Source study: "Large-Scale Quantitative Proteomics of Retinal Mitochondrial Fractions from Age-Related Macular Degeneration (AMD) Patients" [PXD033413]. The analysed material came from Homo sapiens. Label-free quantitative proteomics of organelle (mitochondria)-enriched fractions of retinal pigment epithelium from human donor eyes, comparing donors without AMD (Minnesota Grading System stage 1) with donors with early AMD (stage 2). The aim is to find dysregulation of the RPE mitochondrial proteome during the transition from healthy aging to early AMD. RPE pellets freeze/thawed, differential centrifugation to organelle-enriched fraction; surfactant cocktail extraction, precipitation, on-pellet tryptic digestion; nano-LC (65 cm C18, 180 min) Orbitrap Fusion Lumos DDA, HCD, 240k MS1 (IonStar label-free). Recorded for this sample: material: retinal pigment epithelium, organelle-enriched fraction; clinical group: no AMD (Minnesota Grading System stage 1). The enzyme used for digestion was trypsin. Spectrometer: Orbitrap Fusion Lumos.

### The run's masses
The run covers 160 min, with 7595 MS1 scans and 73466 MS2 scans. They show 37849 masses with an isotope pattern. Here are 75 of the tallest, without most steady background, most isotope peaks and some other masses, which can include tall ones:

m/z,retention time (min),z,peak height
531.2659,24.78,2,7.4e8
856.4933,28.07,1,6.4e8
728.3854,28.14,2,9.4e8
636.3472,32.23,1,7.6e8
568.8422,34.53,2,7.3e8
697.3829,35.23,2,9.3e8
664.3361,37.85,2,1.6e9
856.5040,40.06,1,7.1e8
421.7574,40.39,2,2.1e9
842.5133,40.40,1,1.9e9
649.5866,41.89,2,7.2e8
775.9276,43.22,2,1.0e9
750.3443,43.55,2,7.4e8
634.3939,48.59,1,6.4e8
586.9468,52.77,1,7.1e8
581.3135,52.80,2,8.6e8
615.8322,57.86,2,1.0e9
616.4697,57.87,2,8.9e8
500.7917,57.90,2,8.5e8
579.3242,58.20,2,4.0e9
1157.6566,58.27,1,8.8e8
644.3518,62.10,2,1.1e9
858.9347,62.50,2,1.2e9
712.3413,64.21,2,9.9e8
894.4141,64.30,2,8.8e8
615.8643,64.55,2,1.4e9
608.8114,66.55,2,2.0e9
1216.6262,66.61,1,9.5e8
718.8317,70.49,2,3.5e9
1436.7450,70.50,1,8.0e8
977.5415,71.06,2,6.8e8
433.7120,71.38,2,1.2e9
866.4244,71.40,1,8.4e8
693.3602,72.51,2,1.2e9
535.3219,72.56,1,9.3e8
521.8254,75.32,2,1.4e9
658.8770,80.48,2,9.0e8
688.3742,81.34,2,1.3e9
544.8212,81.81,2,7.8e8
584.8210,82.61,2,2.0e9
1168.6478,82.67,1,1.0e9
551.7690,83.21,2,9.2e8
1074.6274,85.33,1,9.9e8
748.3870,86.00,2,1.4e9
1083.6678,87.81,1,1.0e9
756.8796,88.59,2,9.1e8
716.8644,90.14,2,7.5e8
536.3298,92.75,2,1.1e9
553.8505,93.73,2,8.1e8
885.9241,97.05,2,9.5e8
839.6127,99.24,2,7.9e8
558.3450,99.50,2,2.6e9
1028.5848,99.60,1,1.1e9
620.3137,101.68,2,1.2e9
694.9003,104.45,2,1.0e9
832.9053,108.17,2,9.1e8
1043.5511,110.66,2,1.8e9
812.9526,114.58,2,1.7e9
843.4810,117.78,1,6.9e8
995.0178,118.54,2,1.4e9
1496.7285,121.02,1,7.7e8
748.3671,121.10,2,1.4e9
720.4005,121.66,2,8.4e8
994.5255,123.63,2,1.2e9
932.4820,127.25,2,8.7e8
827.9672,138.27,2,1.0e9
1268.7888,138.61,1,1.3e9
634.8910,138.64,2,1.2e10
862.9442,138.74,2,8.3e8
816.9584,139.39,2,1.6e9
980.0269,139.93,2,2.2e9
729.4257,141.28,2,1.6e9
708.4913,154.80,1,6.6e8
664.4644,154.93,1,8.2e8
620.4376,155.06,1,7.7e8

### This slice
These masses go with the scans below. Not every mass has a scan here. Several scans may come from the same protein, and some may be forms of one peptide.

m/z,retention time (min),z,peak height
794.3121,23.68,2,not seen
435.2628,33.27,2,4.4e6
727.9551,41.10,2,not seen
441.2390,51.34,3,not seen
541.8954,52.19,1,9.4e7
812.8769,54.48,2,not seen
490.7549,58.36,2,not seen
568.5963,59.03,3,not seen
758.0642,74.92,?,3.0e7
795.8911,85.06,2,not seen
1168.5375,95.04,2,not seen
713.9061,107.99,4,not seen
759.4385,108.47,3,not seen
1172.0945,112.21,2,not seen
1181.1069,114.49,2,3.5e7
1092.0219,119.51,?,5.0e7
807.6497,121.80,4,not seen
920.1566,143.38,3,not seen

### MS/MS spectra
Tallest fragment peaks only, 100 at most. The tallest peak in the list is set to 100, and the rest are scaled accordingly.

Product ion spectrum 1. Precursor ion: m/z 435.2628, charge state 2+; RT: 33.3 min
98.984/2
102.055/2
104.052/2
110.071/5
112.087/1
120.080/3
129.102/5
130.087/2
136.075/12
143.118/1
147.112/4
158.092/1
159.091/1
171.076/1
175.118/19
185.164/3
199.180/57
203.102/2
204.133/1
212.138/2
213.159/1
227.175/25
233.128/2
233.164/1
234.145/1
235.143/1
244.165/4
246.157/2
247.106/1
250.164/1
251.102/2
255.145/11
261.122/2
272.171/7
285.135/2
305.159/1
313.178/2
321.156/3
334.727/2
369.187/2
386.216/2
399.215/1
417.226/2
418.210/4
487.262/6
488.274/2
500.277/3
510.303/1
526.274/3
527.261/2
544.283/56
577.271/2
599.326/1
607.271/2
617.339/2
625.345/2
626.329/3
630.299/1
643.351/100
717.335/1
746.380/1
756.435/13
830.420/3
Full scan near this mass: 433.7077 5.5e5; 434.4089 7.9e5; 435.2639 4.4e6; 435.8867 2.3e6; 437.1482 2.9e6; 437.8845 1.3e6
Suggested sequence: LLVGTNPR
Match confidence: 0.99
Alternatives: n/a
Source protein: NADH-ubiquinone oxidoreductase 75 kDa subunit, mitochondrial (NDUFS1, P28331)
Labelled peaks: y1 +R at 175.118, y2 +P at 272.171, y3 +N at 386.216, y4 +T at 487.262, y5 +G at 544.283, y6 +V at 643.351, y7 +L at 756.435, b2 +LL at 227.175, y1-17 at 158.092, y2-17 at 255.145, y3-17 at 369.187, y5-18 at 526.274, y5-17 at 527.261, y6-18 at 625.345, y6-17 at 626.329, y6-18^2 at 313.178, a2 at 199.180, int LV-28 at 185.164, int LV at 213.159, immonium R-17 at 112.087

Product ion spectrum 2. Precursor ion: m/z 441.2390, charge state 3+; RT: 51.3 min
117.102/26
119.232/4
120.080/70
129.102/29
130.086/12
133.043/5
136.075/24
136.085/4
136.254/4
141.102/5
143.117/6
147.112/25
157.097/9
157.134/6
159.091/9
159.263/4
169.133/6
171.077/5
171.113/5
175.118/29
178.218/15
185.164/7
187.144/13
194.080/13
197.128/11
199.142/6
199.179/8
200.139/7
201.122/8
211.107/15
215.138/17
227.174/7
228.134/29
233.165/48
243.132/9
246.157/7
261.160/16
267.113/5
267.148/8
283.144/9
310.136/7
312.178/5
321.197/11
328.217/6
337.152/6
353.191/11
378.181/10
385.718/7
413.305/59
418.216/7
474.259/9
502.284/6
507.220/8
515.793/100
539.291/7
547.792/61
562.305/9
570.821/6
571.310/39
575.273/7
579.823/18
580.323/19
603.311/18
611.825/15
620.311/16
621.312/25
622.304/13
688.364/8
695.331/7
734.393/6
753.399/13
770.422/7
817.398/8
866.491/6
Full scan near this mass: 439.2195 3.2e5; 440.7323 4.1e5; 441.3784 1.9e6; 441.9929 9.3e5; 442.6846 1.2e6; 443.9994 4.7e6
Suggested sequence: VQFLELNM(+15.99)RR
Match confidence: 0.99
Alternatives: n/a
Source protein: Guanine nucleotide-binding protein G(t) subunit alpha-1 (GNAT1, P11488)
Labelled peaks: y1 +R at 175.118, y5^2 at 353.191, y7^2 +LE at 474.259, y8^2 +F at 547.792, y9^2 +Q at 611.825, b2 +VQ at 228.134, y4-17 at 575.273, y5-17 at 688.364, y5-64^2 at 321.197, y6-64 at 770.422, y6-17 at 817.398, y8-64^2 at 515.793, y9-64^2 at 579.823, y9-17^2 at 603.311, b2-17 at 211.107, a2 at 200.139, immonium F at 120.080, y9-64^2 13C at 580.323

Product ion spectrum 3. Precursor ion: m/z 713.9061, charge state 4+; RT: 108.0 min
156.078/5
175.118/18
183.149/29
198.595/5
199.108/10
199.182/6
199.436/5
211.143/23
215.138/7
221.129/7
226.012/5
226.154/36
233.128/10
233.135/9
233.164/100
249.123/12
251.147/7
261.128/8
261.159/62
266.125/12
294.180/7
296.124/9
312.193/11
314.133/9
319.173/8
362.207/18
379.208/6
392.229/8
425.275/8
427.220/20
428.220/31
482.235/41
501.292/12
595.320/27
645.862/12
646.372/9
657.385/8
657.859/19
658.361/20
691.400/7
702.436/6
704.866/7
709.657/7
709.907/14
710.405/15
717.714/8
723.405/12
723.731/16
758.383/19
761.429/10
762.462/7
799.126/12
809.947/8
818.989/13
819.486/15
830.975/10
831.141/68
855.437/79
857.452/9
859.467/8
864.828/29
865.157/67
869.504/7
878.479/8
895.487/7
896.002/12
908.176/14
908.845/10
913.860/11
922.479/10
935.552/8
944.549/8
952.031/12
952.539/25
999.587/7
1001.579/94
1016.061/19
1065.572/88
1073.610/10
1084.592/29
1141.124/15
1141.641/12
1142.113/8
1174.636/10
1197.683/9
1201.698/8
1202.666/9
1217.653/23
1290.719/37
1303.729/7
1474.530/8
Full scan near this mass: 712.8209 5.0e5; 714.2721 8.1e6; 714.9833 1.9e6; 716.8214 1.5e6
Suggested sequence: IFTPLLHQIELEKPKPIPYIYGSR
Match confidence: 0.99
Alternatives: n/a
Source protein: Glucose-6-phosphate 1-dehydrogenase (G6PD, P11413)
Labelled peaks: y1 +R at 175.118, y3 +GS at 319.173, y4 +Y at 482.235, y5 +I at 595.320, y6 +Y at 758.383, y7 +P at 855.437, y7^2 at 428.220, y9 +PI at 1065.572, y11 +PK at 1290.719, y11^2 at 645.862, y12^2 +K at 709.907, y14^2 +LE at 830.975, y15^2 +E at 895.487, y16^2 +I at 952.031, y17^2 +Q at 1016.061, y18^2 +H at 1084.592, y18^3 at 723.405, y19^2 +L at 1141.124, y20^2 +L at 1197.683, y21^3 +P at 831.141, y22^3 +T at 864.828, y23^3 +F at 913.860, b2 +IF at 261.159, b3 +T at 362.207, b17^2 at 999.587, a2 at 233.164, precursor-17^4 at 709.657, int PL-28 at 183.149, int TP at 199.108, int PL at 211.143, int FT-28 at 221.129, int KP at 226.154, int FT at 249.123, int HQ at 266.125, int TPL-18 at 294.180, int TPL at 312.193, int LHQ at 379.208, int TPLL at 425.275, y12^2 13C at 710.405, y22^3 13C at 865.157, y16^2 13C at 952.539

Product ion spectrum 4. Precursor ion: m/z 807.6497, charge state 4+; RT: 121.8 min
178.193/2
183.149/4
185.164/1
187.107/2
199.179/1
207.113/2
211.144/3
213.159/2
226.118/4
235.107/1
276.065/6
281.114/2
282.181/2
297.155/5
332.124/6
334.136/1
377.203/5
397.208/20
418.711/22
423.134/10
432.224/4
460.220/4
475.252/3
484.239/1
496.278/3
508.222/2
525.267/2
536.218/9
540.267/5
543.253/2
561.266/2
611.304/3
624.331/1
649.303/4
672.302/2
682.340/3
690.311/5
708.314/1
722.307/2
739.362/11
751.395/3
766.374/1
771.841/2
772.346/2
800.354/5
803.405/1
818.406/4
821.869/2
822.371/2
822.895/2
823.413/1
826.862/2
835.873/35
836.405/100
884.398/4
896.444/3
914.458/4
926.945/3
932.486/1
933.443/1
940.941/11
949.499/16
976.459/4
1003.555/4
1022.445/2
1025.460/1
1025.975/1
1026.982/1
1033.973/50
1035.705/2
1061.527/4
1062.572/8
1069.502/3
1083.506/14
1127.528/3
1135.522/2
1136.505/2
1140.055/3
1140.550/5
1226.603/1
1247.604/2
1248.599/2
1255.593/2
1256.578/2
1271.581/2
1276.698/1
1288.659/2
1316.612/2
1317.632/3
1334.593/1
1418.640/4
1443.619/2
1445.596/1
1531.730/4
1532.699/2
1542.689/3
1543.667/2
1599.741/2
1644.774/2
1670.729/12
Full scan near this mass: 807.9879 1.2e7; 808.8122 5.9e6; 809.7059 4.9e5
Suggested sequence: DC(+57.02)FIIYQGHHGDVGAPIADVILPGAAYTEK
Match confidence: 0.99
Alternatives: n/a
Source protein: NADH-ubiquinone oxidoreductase 75 kDa subunit, mitochondrial (NDUFS1, P28331)
Labelled peaks: y3 +TEK at 377.203, y4 +Y at 540.267, y5 +A at 611.304, y6 +A at 682.340, y7 +G at 739.362, y8^2 +P at 418.711, y9 +L at 949.499, y9^2 at 475.252, b2 +DC(+57.02) at 276.065, b3 +F at 423.134, b4 +I at 536.218, b5 +I at 649.303, b12 at 1443.619, b12^2 at 722.307, b13 +V at 1542.689, b13^2 at 771.841, b14^2 +G at 800.354, b15 +A at 1670.729, b15^2 at 835.873, b16^2 +P at 884.398, b17^2 +I at 940.941, b18^2 +A at 976.459, b19^2 +D at 1033.973, b20^2 +V at 1083.506, b21^2 +I at 1140.055, y8-18 at 818.406, b15-18^2 at 826.862, b19-17^2 at 1025.460, a4 at 508.222, int PI-28 at 183.149, int VI-28 at 185.164, int AY-28 at 207.113, int PI at 211.144, int VI at 213.159, int GAP at 226.118, int AY at 235.107, int API at 282.181, int PGAA at 297.155, int PIAD at 397.208, int PGAAY at 460.220, int PIADV at 496.278, int PGAAYT at 561.266, b13^2 13C at 772.346, b21^2 13C at 1140.550

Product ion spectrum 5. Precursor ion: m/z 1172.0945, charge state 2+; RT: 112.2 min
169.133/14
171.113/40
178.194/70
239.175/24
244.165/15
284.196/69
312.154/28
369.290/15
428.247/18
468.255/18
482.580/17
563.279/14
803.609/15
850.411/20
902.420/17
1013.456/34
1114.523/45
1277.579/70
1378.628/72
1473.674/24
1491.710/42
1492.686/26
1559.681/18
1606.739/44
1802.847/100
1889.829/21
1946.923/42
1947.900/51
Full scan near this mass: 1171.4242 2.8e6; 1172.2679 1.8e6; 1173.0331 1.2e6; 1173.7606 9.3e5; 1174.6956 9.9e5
Suggested sequence: VALIGSPVDLTYTYD(-18.01)HLGDSPK
Match confidence: 0.35
Alternatives: VALIGSPVDLTYTYDHLGD(-18.01)SPK (confidence 0.35); VALIGSPVDLTYTYDHLGDS(-18.01)PK (confidence 0.10)
Source protein: NADH-ubiquinone oxidoreductase 75 kDa subunit, mitochondrial (NDUFS1, P28331)
Labelled peaks, assuming the first: y2 +PK at 244.165, y8 at 850.411, y10 +TY at 1114.523, y11 +Y at 1277.579, y12 +T at 1378.628, y13 +L at 1491.710, y14 +D at 1606.739, y16 +PV at 1802.847, y18 +GS at 1946.923, b2 +VA at 171.113, b3 +L at 284.196, int PVD at 312.154

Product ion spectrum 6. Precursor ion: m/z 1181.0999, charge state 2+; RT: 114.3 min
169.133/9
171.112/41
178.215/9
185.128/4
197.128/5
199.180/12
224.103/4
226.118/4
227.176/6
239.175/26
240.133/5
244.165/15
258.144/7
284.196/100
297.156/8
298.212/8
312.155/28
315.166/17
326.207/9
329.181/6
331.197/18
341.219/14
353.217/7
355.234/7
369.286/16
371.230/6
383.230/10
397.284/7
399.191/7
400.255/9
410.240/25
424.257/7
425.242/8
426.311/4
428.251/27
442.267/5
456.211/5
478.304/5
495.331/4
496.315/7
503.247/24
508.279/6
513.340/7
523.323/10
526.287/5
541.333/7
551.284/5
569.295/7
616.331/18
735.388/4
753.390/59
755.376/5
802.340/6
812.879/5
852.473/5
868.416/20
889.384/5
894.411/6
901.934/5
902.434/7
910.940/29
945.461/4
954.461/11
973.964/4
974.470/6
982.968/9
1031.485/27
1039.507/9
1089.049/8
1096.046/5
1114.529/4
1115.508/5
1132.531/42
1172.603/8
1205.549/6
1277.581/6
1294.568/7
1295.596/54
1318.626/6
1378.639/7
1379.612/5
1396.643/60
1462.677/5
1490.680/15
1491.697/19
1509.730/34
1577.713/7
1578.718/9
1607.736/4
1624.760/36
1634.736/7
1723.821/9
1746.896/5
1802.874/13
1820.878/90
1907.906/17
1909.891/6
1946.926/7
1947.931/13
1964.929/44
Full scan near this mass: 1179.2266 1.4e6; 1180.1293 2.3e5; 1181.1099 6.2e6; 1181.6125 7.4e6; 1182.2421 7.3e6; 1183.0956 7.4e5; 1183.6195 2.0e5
Suggested sequence: VALIGSPVDLTYTYDHLGDSPK
Match confidence: 0.99
Alternatives: n/a
Source protein: NADH-ubiquinone oxidoreductase 75 kDa subunit, mitochondrial (NDUFS1, P28331)
Labelled peaks: y2 +PK at 244.165, y3 +S at 331.197, y5 +GD at 503.247, y6 +L at 616.331, y7 +H at 753.390, y8 +D at 868.416, y9 +Y at 1031.485, y10 +T at 1132.531, y11 +Y at 1295.596, y12 +T at 1396.643, y13 +L at 1509.730, y13^2 at 755.376, y14 +D at 1624.760, y14^2 at 812.879, y15 +V at 1723.821, y16 +P at 1820.878, y16^2 at 910.940, y17 +S at 1907.906, y17^2 at 954.461, y18 +G at 1964.929, y18^2 at 982.968, y19^2 +I at 1039.507, y20^2 +L at 1096.046, b2 +VA at 171.112, b3 +L at 284.196, b4 +I at 397.284, b6 +GS at 541.333, b9 +PVD at 852.473, y7-18 at 735.388, y10-18 at 1114.529, y10-17 at 1115.508, y11-18 at 1277.581, y12-18 at 1378.639, y12-17 at 1379.612, y13-18 at 1491.697, y14-17 at 1607.736, y16-18 at 1802.874, y16-18^2 at 901.934, y16-17^2 at 902.434, y17-18^2 at 945.461, y18-18 at 1946.926, y18-17 at 1947.931, y18-18^2 at 973.964, y18-17^2 at 974.470, b6-18 at 523.323, a4 at 369.286, a6 at 513.340, precursor-17^2 at 1172.603, int PV-28 at 169.133, int AL at 185.128, int PV at 197.128, int LI-28 at 199.180, int LI at 227.176, int IGS-18 at 240.133, int IGS at 258.144, int ALI at 298.212, int PVD at 312.155, int ALIG at 355.234, int LIGS at 371.230, int SPVD at 399.191, int PVDL at 425.242, int PVDLT at 526.287

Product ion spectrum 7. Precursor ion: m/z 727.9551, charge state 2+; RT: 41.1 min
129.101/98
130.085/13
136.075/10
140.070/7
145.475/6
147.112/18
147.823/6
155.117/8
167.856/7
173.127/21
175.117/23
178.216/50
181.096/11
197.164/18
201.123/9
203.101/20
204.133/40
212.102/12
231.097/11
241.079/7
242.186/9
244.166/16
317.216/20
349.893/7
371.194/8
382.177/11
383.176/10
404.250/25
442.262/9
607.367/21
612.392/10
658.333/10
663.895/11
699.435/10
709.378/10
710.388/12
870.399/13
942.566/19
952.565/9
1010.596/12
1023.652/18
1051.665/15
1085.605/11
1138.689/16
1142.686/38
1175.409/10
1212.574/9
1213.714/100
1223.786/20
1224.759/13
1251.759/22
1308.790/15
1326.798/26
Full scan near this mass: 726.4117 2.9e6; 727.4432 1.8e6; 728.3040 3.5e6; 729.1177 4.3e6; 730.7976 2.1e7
Suggested sequence: KIASLSRPVVSLGK
Match confidence: 0.99
Alternatives: n/a
Source protein: Enoyl-CoA hydratase domain-containing protein 3, mitochondrial (ECHDC3, Q96DC8)
Labelled peaks: y1 +K at 147.112, y2 +G at 204.133, y3 +L at 317.216, y4 +S at 404.250, y7 +PVV at 699.435, y9 +SR at 942.566, y11 +SL at 1142.686, y12 +A at 1213.714, y12^2 at 607.367, y13 +I at 1326.798, y13^2 at 663.895, b2 +KI at 242.186, b10 at 1051.665, b11 +S at 1138.689, b12 +L at 1251.759, b13 +G at 1308.790, y1-18 at 129.101, y1-17 at 130.085, int SL-28 at 173.127, int SL at 201.123

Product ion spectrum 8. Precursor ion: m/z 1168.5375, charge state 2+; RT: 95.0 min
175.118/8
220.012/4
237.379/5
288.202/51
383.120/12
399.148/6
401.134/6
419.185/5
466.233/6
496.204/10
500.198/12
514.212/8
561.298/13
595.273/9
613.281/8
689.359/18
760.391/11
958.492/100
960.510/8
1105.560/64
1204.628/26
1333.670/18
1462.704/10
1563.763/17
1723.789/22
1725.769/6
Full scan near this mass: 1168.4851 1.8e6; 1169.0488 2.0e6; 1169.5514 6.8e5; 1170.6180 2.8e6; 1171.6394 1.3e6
Suggested sequence: VDSD(-18.01)TLC(+57.02)TEEVFPTAGAGTDLR
Match confidence: 0.35
Alternatives: VD(-18.01)SDTLC(+57.02)TEEVFPTAGAGTDLR (confidence 0.35); VDS(-18.01)DTLC(+57.02)TEEVFPTAGAGTDLR (confidence 0.10); VDSDT(-18.01)LC(+57.02)TEEVFPTAGAGTDLR (confidence 0.10)
Source protein: NADH-ubiquinone oxidoreductase 75 kDa subunit, mitochondrial (NDUFS1, P28331)
Labelled peaks, assuming the first: y1 +R at 175.118, y2 +L at 288.202, y5 +GTD at 561.298, y7 +GA at 689.359, y8 +A at 760.391, y10 +PT at 958.492, y11 +F at 1105.560, y12 +V at 1204.628, y13 +E at 1333.670, y14 +E at 1462.704, y15 +T at 1563.763, y16 +C(+57.02) at 1723.789, b4 at 399.148, b5 +T at 500.198, b6 +L at 613.281, b6-18 at 595.273

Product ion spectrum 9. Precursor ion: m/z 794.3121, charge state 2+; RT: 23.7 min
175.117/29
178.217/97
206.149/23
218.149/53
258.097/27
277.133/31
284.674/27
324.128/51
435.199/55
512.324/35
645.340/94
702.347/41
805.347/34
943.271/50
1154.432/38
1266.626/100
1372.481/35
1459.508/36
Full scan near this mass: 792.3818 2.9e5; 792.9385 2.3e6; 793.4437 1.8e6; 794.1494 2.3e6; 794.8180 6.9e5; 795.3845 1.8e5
Suggested sequence: KSC(+57.02)C(+57.02)SC(+57.02)C(+57.02)PLGC(+57.02)AK
Match confidence: 0.90
Alternatives: n/a
Source protein: Metallothionein-1H (MT1H, P80294) (or a close relative)
Labelled peaks: y2 +AK at 218.149, y4 +GC(+57.02) at 435.199, y6 +PL at 645.340, y7 +C(+57.02) at 805.347, y11 at 1372.481, y12 +S at 1459.508, b7 at 943.271

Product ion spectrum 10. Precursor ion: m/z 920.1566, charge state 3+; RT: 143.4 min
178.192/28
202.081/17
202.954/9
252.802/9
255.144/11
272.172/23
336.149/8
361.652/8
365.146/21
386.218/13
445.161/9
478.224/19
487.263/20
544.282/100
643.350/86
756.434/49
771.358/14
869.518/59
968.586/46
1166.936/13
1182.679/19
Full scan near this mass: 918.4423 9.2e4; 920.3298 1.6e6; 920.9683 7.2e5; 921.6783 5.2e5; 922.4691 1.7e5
Against scan 1, the neutral mass is about 1888.94 Da heavier. The peaks in common include scan 1's y2, y3, y4, y5, y6 and y7.
Suggested sequence: SNYLLNTTIAGVEEADVVLLVGTNPR
Match confidence: 0.90
Alternatives: n/a
Source protein: NADH-ubiquinone oxidoreductase 75 kDa subunit, mitochondrial (NDUFS1, P28331)
Labelled peaks: y2 +PR at 272.172, y3 +N at 386.218, y4 +T at 487.263, y5 +G at 544.282, y6 +V at 643.350, y7 +L at 756.434, y8 +L at 869.518, y9 +V at 968.586, y11 +DV at 1182.679, b2 +SN at 202.081, b3 +Y at 365.146, b4 +L at 478.224, y2-17 at 255.144

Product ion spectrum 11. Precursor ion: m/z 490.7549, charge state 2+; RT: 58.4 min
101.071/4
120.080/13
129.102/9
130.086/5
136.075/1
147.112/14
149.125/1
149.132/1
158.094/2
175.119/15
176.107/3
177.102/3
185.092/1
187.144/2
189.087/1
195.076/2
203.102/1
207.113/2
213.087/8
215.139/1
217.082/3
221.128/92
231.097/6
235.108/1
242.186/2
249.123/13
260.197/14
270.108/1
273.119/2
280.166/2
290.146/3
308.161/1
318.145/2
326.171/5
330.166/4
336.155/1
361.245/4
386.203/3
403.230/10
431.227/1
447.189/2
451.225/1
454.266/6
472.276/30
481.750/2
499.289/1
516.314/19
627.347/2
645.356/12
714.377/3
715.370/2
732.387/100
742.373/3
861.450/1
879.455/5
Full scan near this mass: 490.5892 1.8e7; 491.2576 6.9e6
Suggested sequence: TFSEILDR
Match confidence: 0.99
Alternatives: n/a
Source protein: Organic anion transporter 3 (SLC22A8, Q8TCC7)
Labelled peaks: y1 +R at 175.119, y2 +D at 290.146, y3 +L at 403.230, y4 +I at 516.314, y5 +E at 645.356, y6 +S at 732.387, y7 +F at 879.455, b2 +TF at 249.123, b3 +S at 336.155, y1-17 at 158.094, y2-17 at 273.119, y3-17 at 386.203, y4-17 at 499.289, y5-18 at 627.347, y6-18 at 714.377, y7-18 at 861.450, y7-18^2 at 431.227, b3-18 at 318.145, b4-18 at 447.189, a2 at 221.128, a3 at 308.161, precursor-18^2 at 481.750, int SE-28 at 189.087, int FS-28 at 207.113, int SE at 217.082, int FS at 235.108, int SEI at 330.166, immonium F at 120.080

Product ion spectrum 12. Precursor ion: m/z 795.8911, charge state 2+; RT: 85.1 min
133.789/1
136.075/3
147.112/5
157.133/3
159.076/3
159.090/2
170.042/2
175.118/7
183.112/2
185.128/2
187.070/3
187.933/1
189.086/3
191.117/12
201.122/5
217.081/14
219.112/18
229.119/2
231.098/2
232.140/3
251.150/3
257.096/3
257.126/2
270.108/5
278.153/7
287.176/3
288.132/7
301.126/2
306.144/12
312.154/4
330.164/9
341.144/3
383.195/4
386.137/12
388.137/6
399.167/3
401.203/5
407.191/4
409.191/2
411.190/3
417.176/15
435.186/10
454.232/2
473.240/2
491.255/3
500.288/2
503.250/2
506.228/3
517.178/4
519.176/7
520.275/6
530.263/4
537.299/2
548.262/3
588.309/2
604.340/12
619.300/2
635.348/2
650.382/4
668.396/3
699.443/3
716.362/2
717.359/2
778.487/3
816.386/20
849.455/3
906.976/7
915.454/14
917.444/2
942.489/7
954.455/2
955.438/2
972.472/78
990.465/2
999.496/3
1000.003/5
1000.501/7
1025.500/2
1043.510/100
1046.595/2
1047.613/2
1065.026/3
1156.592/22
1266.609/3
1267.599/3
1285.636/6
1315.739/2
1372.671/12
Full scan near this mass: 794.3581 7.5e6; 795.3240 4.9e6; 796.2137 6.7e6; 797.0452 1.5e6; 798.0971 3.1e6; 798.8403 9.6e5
Suggested sequence: FASEIAGVD(-18.01)DLGTTGR
Match confidence: 0.45
Alternatives: FASEIAGVDD(-18.01)LGTTGR (confidence 0.45)
Source protein: NADH-ubiquinone oxidoreductase 75 kDa subunit, mitochondrial (NDUFS1, P28331)
Labelled peaks, assuming the first: y1 +R at 175.118, y2 +G at 232.140, y5 +GTT at 491.255, y6 +L at 604.340, y8 +D(-18.01)D at 816.386, y9 +V at 915.454, y10 +G at 972.472, y11 +A at 1043.510, y12 +I at 1156.592, y13 +E at 1285.636, y14 +S at 1372.671, b2 +FA at 219.112, b3 +S at 306.144, b4 +E at 435.186, y5-18 at 473.240, y10-18 at 954.455, y10-17 at 955.438, y11-18 at 1025.500, b3-18 at 288.132, b4-18 at 417.176, b5-18 at 530.263, a2 at 191.117, a4 at 407.191, int IA-28 at 157.133, int AS at 159.076, int IA at 185.128, int SE-28 at 189.086, int DL-28 at 201.122, int SE at 217.081, int DL at 229.119, int SEI-18 at 312.154, int SEI at 330.164, int ASEI at 401.203

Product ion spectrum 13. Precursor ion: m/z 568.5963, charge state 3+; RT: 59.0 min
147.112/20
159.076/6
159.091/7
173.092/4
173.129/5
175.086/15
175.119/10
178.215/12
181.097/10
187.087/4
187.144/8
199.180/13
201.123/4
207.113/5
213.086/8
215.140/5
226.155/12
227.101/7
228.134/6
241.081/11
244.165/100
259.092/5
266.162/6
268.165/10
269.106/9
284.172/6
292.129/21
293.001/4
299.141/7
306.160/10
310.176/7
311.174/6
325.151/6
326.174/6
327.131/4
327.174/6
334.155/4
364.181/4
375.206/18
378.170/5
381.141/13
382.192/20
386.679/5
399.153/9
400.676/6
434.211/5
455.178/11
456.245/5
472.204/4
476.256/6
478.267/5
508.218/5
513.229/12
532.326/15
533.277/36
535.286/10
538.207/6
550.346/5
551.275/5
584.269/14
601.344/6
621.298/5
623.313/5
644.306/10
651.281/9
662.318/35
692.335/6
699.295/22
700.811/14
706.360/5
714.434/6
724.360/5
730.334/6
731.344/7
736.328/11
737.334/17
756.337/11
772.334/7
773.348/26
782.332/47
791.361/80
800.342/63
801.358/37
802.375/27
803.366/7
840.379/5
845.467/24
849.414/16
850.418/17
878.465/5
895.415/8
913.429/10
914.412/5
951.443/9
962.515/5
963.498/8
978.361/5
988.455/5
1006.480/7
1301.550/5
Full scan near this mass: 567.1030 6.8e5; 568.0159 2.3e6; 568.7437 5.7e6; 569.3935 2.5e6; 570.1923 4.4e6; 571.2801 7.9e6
Suggested sequence: LMHMADTIEEGTMPK
Match confidence: 0.99
Alternatives: n/a
Source protein: Guanine nucleotide-binding protein G(t) subunit alpha-1 (GNAT1, P11488)
Labelled peaks: y1 +K at 147.112, y2 +P at 244.165, y3 +M at 375.206, y4 +T at 476.256, y5 +G at 533.277, y6 +E at 662.318, y7 +E at 791.361, y13^2 at 730.334, b3 +LMH at 382.192, b4 +M at 513.229, b5 +A at 584.269, b6 +D at 699.295, b7 +T at 800.342, b7^2 at 400.676, b8 +I at 913.429, y2-18 at 226.155, y6-18 at 644.306, y7-18 at 773.348, b3-18 at 364.181, b7-18 at 782.332, b8-18 at 895.415, int GT at 159.076, int TI-28 at 187.144, int TI at 215.140, int EE-18 at 241.081, int EE at 259.092, int MH at 269.106

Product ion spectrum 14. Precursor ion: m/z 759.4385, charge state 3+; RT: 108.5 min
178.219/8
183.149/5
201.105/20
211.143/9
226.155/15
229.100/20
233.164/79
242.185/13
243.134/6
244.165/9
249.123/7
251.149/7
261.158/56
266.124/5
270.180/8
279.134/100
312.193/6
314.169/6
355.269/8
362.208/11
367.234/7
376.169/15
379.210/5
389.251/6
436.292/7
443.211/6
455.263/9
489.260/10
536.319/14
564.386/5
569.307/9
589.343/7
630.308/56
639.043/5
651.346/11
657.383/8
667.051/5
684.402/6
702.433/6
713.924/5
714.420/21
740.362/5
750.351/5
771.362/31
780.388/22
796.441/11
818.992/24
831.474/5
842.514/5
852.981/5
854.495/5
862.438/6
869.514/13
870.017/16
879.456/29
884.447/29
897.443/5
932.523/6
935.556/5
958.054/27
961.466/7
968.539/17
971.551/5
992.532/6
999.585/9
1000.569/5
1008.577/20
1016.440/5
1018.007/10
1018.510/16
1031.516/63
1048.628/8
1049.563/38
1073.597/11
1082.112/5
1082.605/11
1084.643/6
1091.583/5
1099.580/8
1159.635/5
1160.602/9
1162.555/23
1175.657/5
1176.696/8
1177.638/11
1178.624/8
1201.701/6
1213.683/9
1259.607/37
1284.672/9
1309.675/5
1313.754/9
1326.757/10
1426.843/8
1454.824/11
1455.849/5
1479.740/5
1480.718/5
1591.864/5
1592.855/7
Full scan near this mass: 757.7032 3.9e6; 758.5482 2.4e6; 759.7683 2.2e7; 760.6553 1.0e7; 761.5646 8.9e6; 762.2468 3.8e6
Compared with scan 3, this peptide measures about 576.30 Da lighter. Shared peaks include that scan's b2, b3 and b17^2. Shifted by that mass, divided by the ion's charge: that scan's y7 to 279.134 (y2 here), y11 to 714.420 (y6 here), y18^2 to 796.441 (y13^2 here), y19^2 to 852.981 (y14^2 here).
Suggested sequence: IFTPLLHQIELEKPKPIPY
Match confidence: 0.99
Alternatives: n/a
Source protein: Glucose-6-phosphate 1-dehydrogenase (G6PD, P11413)
Labelled peaks: y2 +PY at 279.134, y6 at 714.420, y7 +K at 842.514, y8 +E at 971.551, y9 +L at 1084.643, y10 +E at 1213.683, y11 +I at 1326.757, y12 +Q at 1454.824, y13 +H at 1591.864, y13^2 at 796.441, y14^2 +L at 852.981, y16^2 +PL at 958.054, y17^2 +T at 1008.577, y18^2 +F at 1082.112, b2 +IF at 261.158, b3 +T at 362.208, b17^2 at 999.585, y18-17^2 at 1073.597, b8-18 at 932.523, b10-17 at 1175.657, a2 at 233.164, int TPL at 312.193, int LHQ at 379.210, int PKPI at 436.292, int PLLHQ at 589.343, int PLLHQI at 702.433, y18^2 13C at 1082.605, y13 13C at 1592.855

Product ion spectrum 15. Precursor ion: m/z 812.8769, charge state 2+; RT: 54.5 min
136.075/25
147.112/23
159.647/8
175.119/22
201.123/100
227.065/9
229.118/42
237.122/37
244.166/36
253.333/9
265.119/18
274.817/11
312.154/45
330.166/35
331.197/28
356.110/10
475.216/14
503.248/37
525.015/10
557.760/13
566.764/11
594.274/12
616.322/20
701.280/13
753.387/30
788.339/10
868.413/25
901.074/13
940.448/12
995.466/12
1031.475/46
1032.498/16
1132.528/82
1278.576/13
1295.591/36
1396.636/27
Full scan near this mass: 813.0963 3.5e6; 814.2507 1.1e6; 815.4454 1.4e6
Compared with scan 6, this peptide measures about 736.45 Da lighter. Shared peaks include that scan's y5, y6, y7, y8, y9, y10, y11 and y12.
Suggested sequence: DLTYTYDHLGDSPK
Match confidence: 0.99
Alternatives: n/a
Source protein: NADH-ubiquinone oxidoreductase 75 kDa subunit, mitochondrial (NDUFS1, P28331)
Labelled peaks: y1 +K at 147.112, y2 +P at 244.166, y3 +S at 331.197, y5 +GD at 503.248, y6 +L at 616.322, y7 +H at 753.387, y8 +D at 868.413, y9 +Y at 1031.475, y10 +T at 1132.528, y10^2 at 566.764, y11 +Y at 1295.591, y12 +T at 1396.636, b2 +DL at 229.118, b3 +T at 330.166, b5 +YT at 594.274, y10-18^2 at 557.760, y11-17 at 1278.576, b3-18 at 312.154, b4-18 at 475.216, a2 at 201.123, int TY-28 at 237.122, int TY at 265.119, immonium Y at 136.075

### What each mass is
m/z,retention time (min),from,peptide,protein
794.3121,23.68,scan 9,KSC(+57.02)C(+57.02)SC(+57.02)C(+57.02)PLGC(+57.02)AK,MT1H (or a close relative)
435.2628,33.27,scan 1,LLVGTNPR,NDUFS1
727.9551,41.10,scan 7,KIASLSRPVVSLGK,ECHDC3
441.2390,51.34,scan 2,VQFLELNM(+15.99)RR,GNAT1
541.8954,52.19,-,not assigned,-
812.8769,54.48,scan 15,DLTYTYDHLGDSPK,NDUFS1
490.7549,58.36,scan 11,TFSEILDR,SLC22A8
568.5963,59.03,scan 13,LMHMADTIEEGTMPK,GNAT1
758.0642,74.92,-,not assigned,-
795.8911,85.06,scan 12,FASEIAGVD(-18.01)DLGTTGR (site uncertain),NDUFS1
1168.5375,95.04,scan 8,VDSD(-18.01)TLC(+57.02)TEEVFPTAGAGTDLR (site uncertain),NDUFS1
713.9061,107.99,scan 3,IFTPLLHQIELEKPKPIPYIYGSR,G6PD
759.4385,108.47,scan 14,IFTPLLHQIELEKPKPIPY,G6PD
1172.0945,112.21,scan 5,VALIGSPVDLTYTYD(-18.01)HLGDSPK (site uncertain),NDUFS1
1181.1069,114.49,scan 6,VALIGSPVDLTYTYDHLGDSPK,NDUFS1
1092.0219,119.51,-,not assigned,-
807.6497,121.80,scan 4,DC(+57.02)FIIYQGHHGDVGAPIADVILPGAAYTEK,NDUFS1
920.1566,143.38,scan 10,SNYLLNTTIAGVEEADVVLLVGTNPR,NDUFS1

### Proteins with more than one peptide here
- Scans 1, 4, 5, 6, 8, 10, 12 and 15: 7 peptides of NADH-ubiquinone oxidoreductase 75 kDa subunit, mitochondrial (NDUFS1, P28331). These scans cover residues 185-200, 361-408, 429-450 and 563-592 of its 727 residues.
- Scans 2 and 13: 2 peptides of Guanine nucleotide-binding protein G(t) subunit alpha-1 (GNAT1, P11488). These scans cover residues 103-117 and 301-310 of its 350 residues.
- Scans 3 and 14: 2 peptides of Glucose-6-phosphate 1-dehydrogenase (G6PD, P11413). These scans cover residues 464-487 of its 515 residues.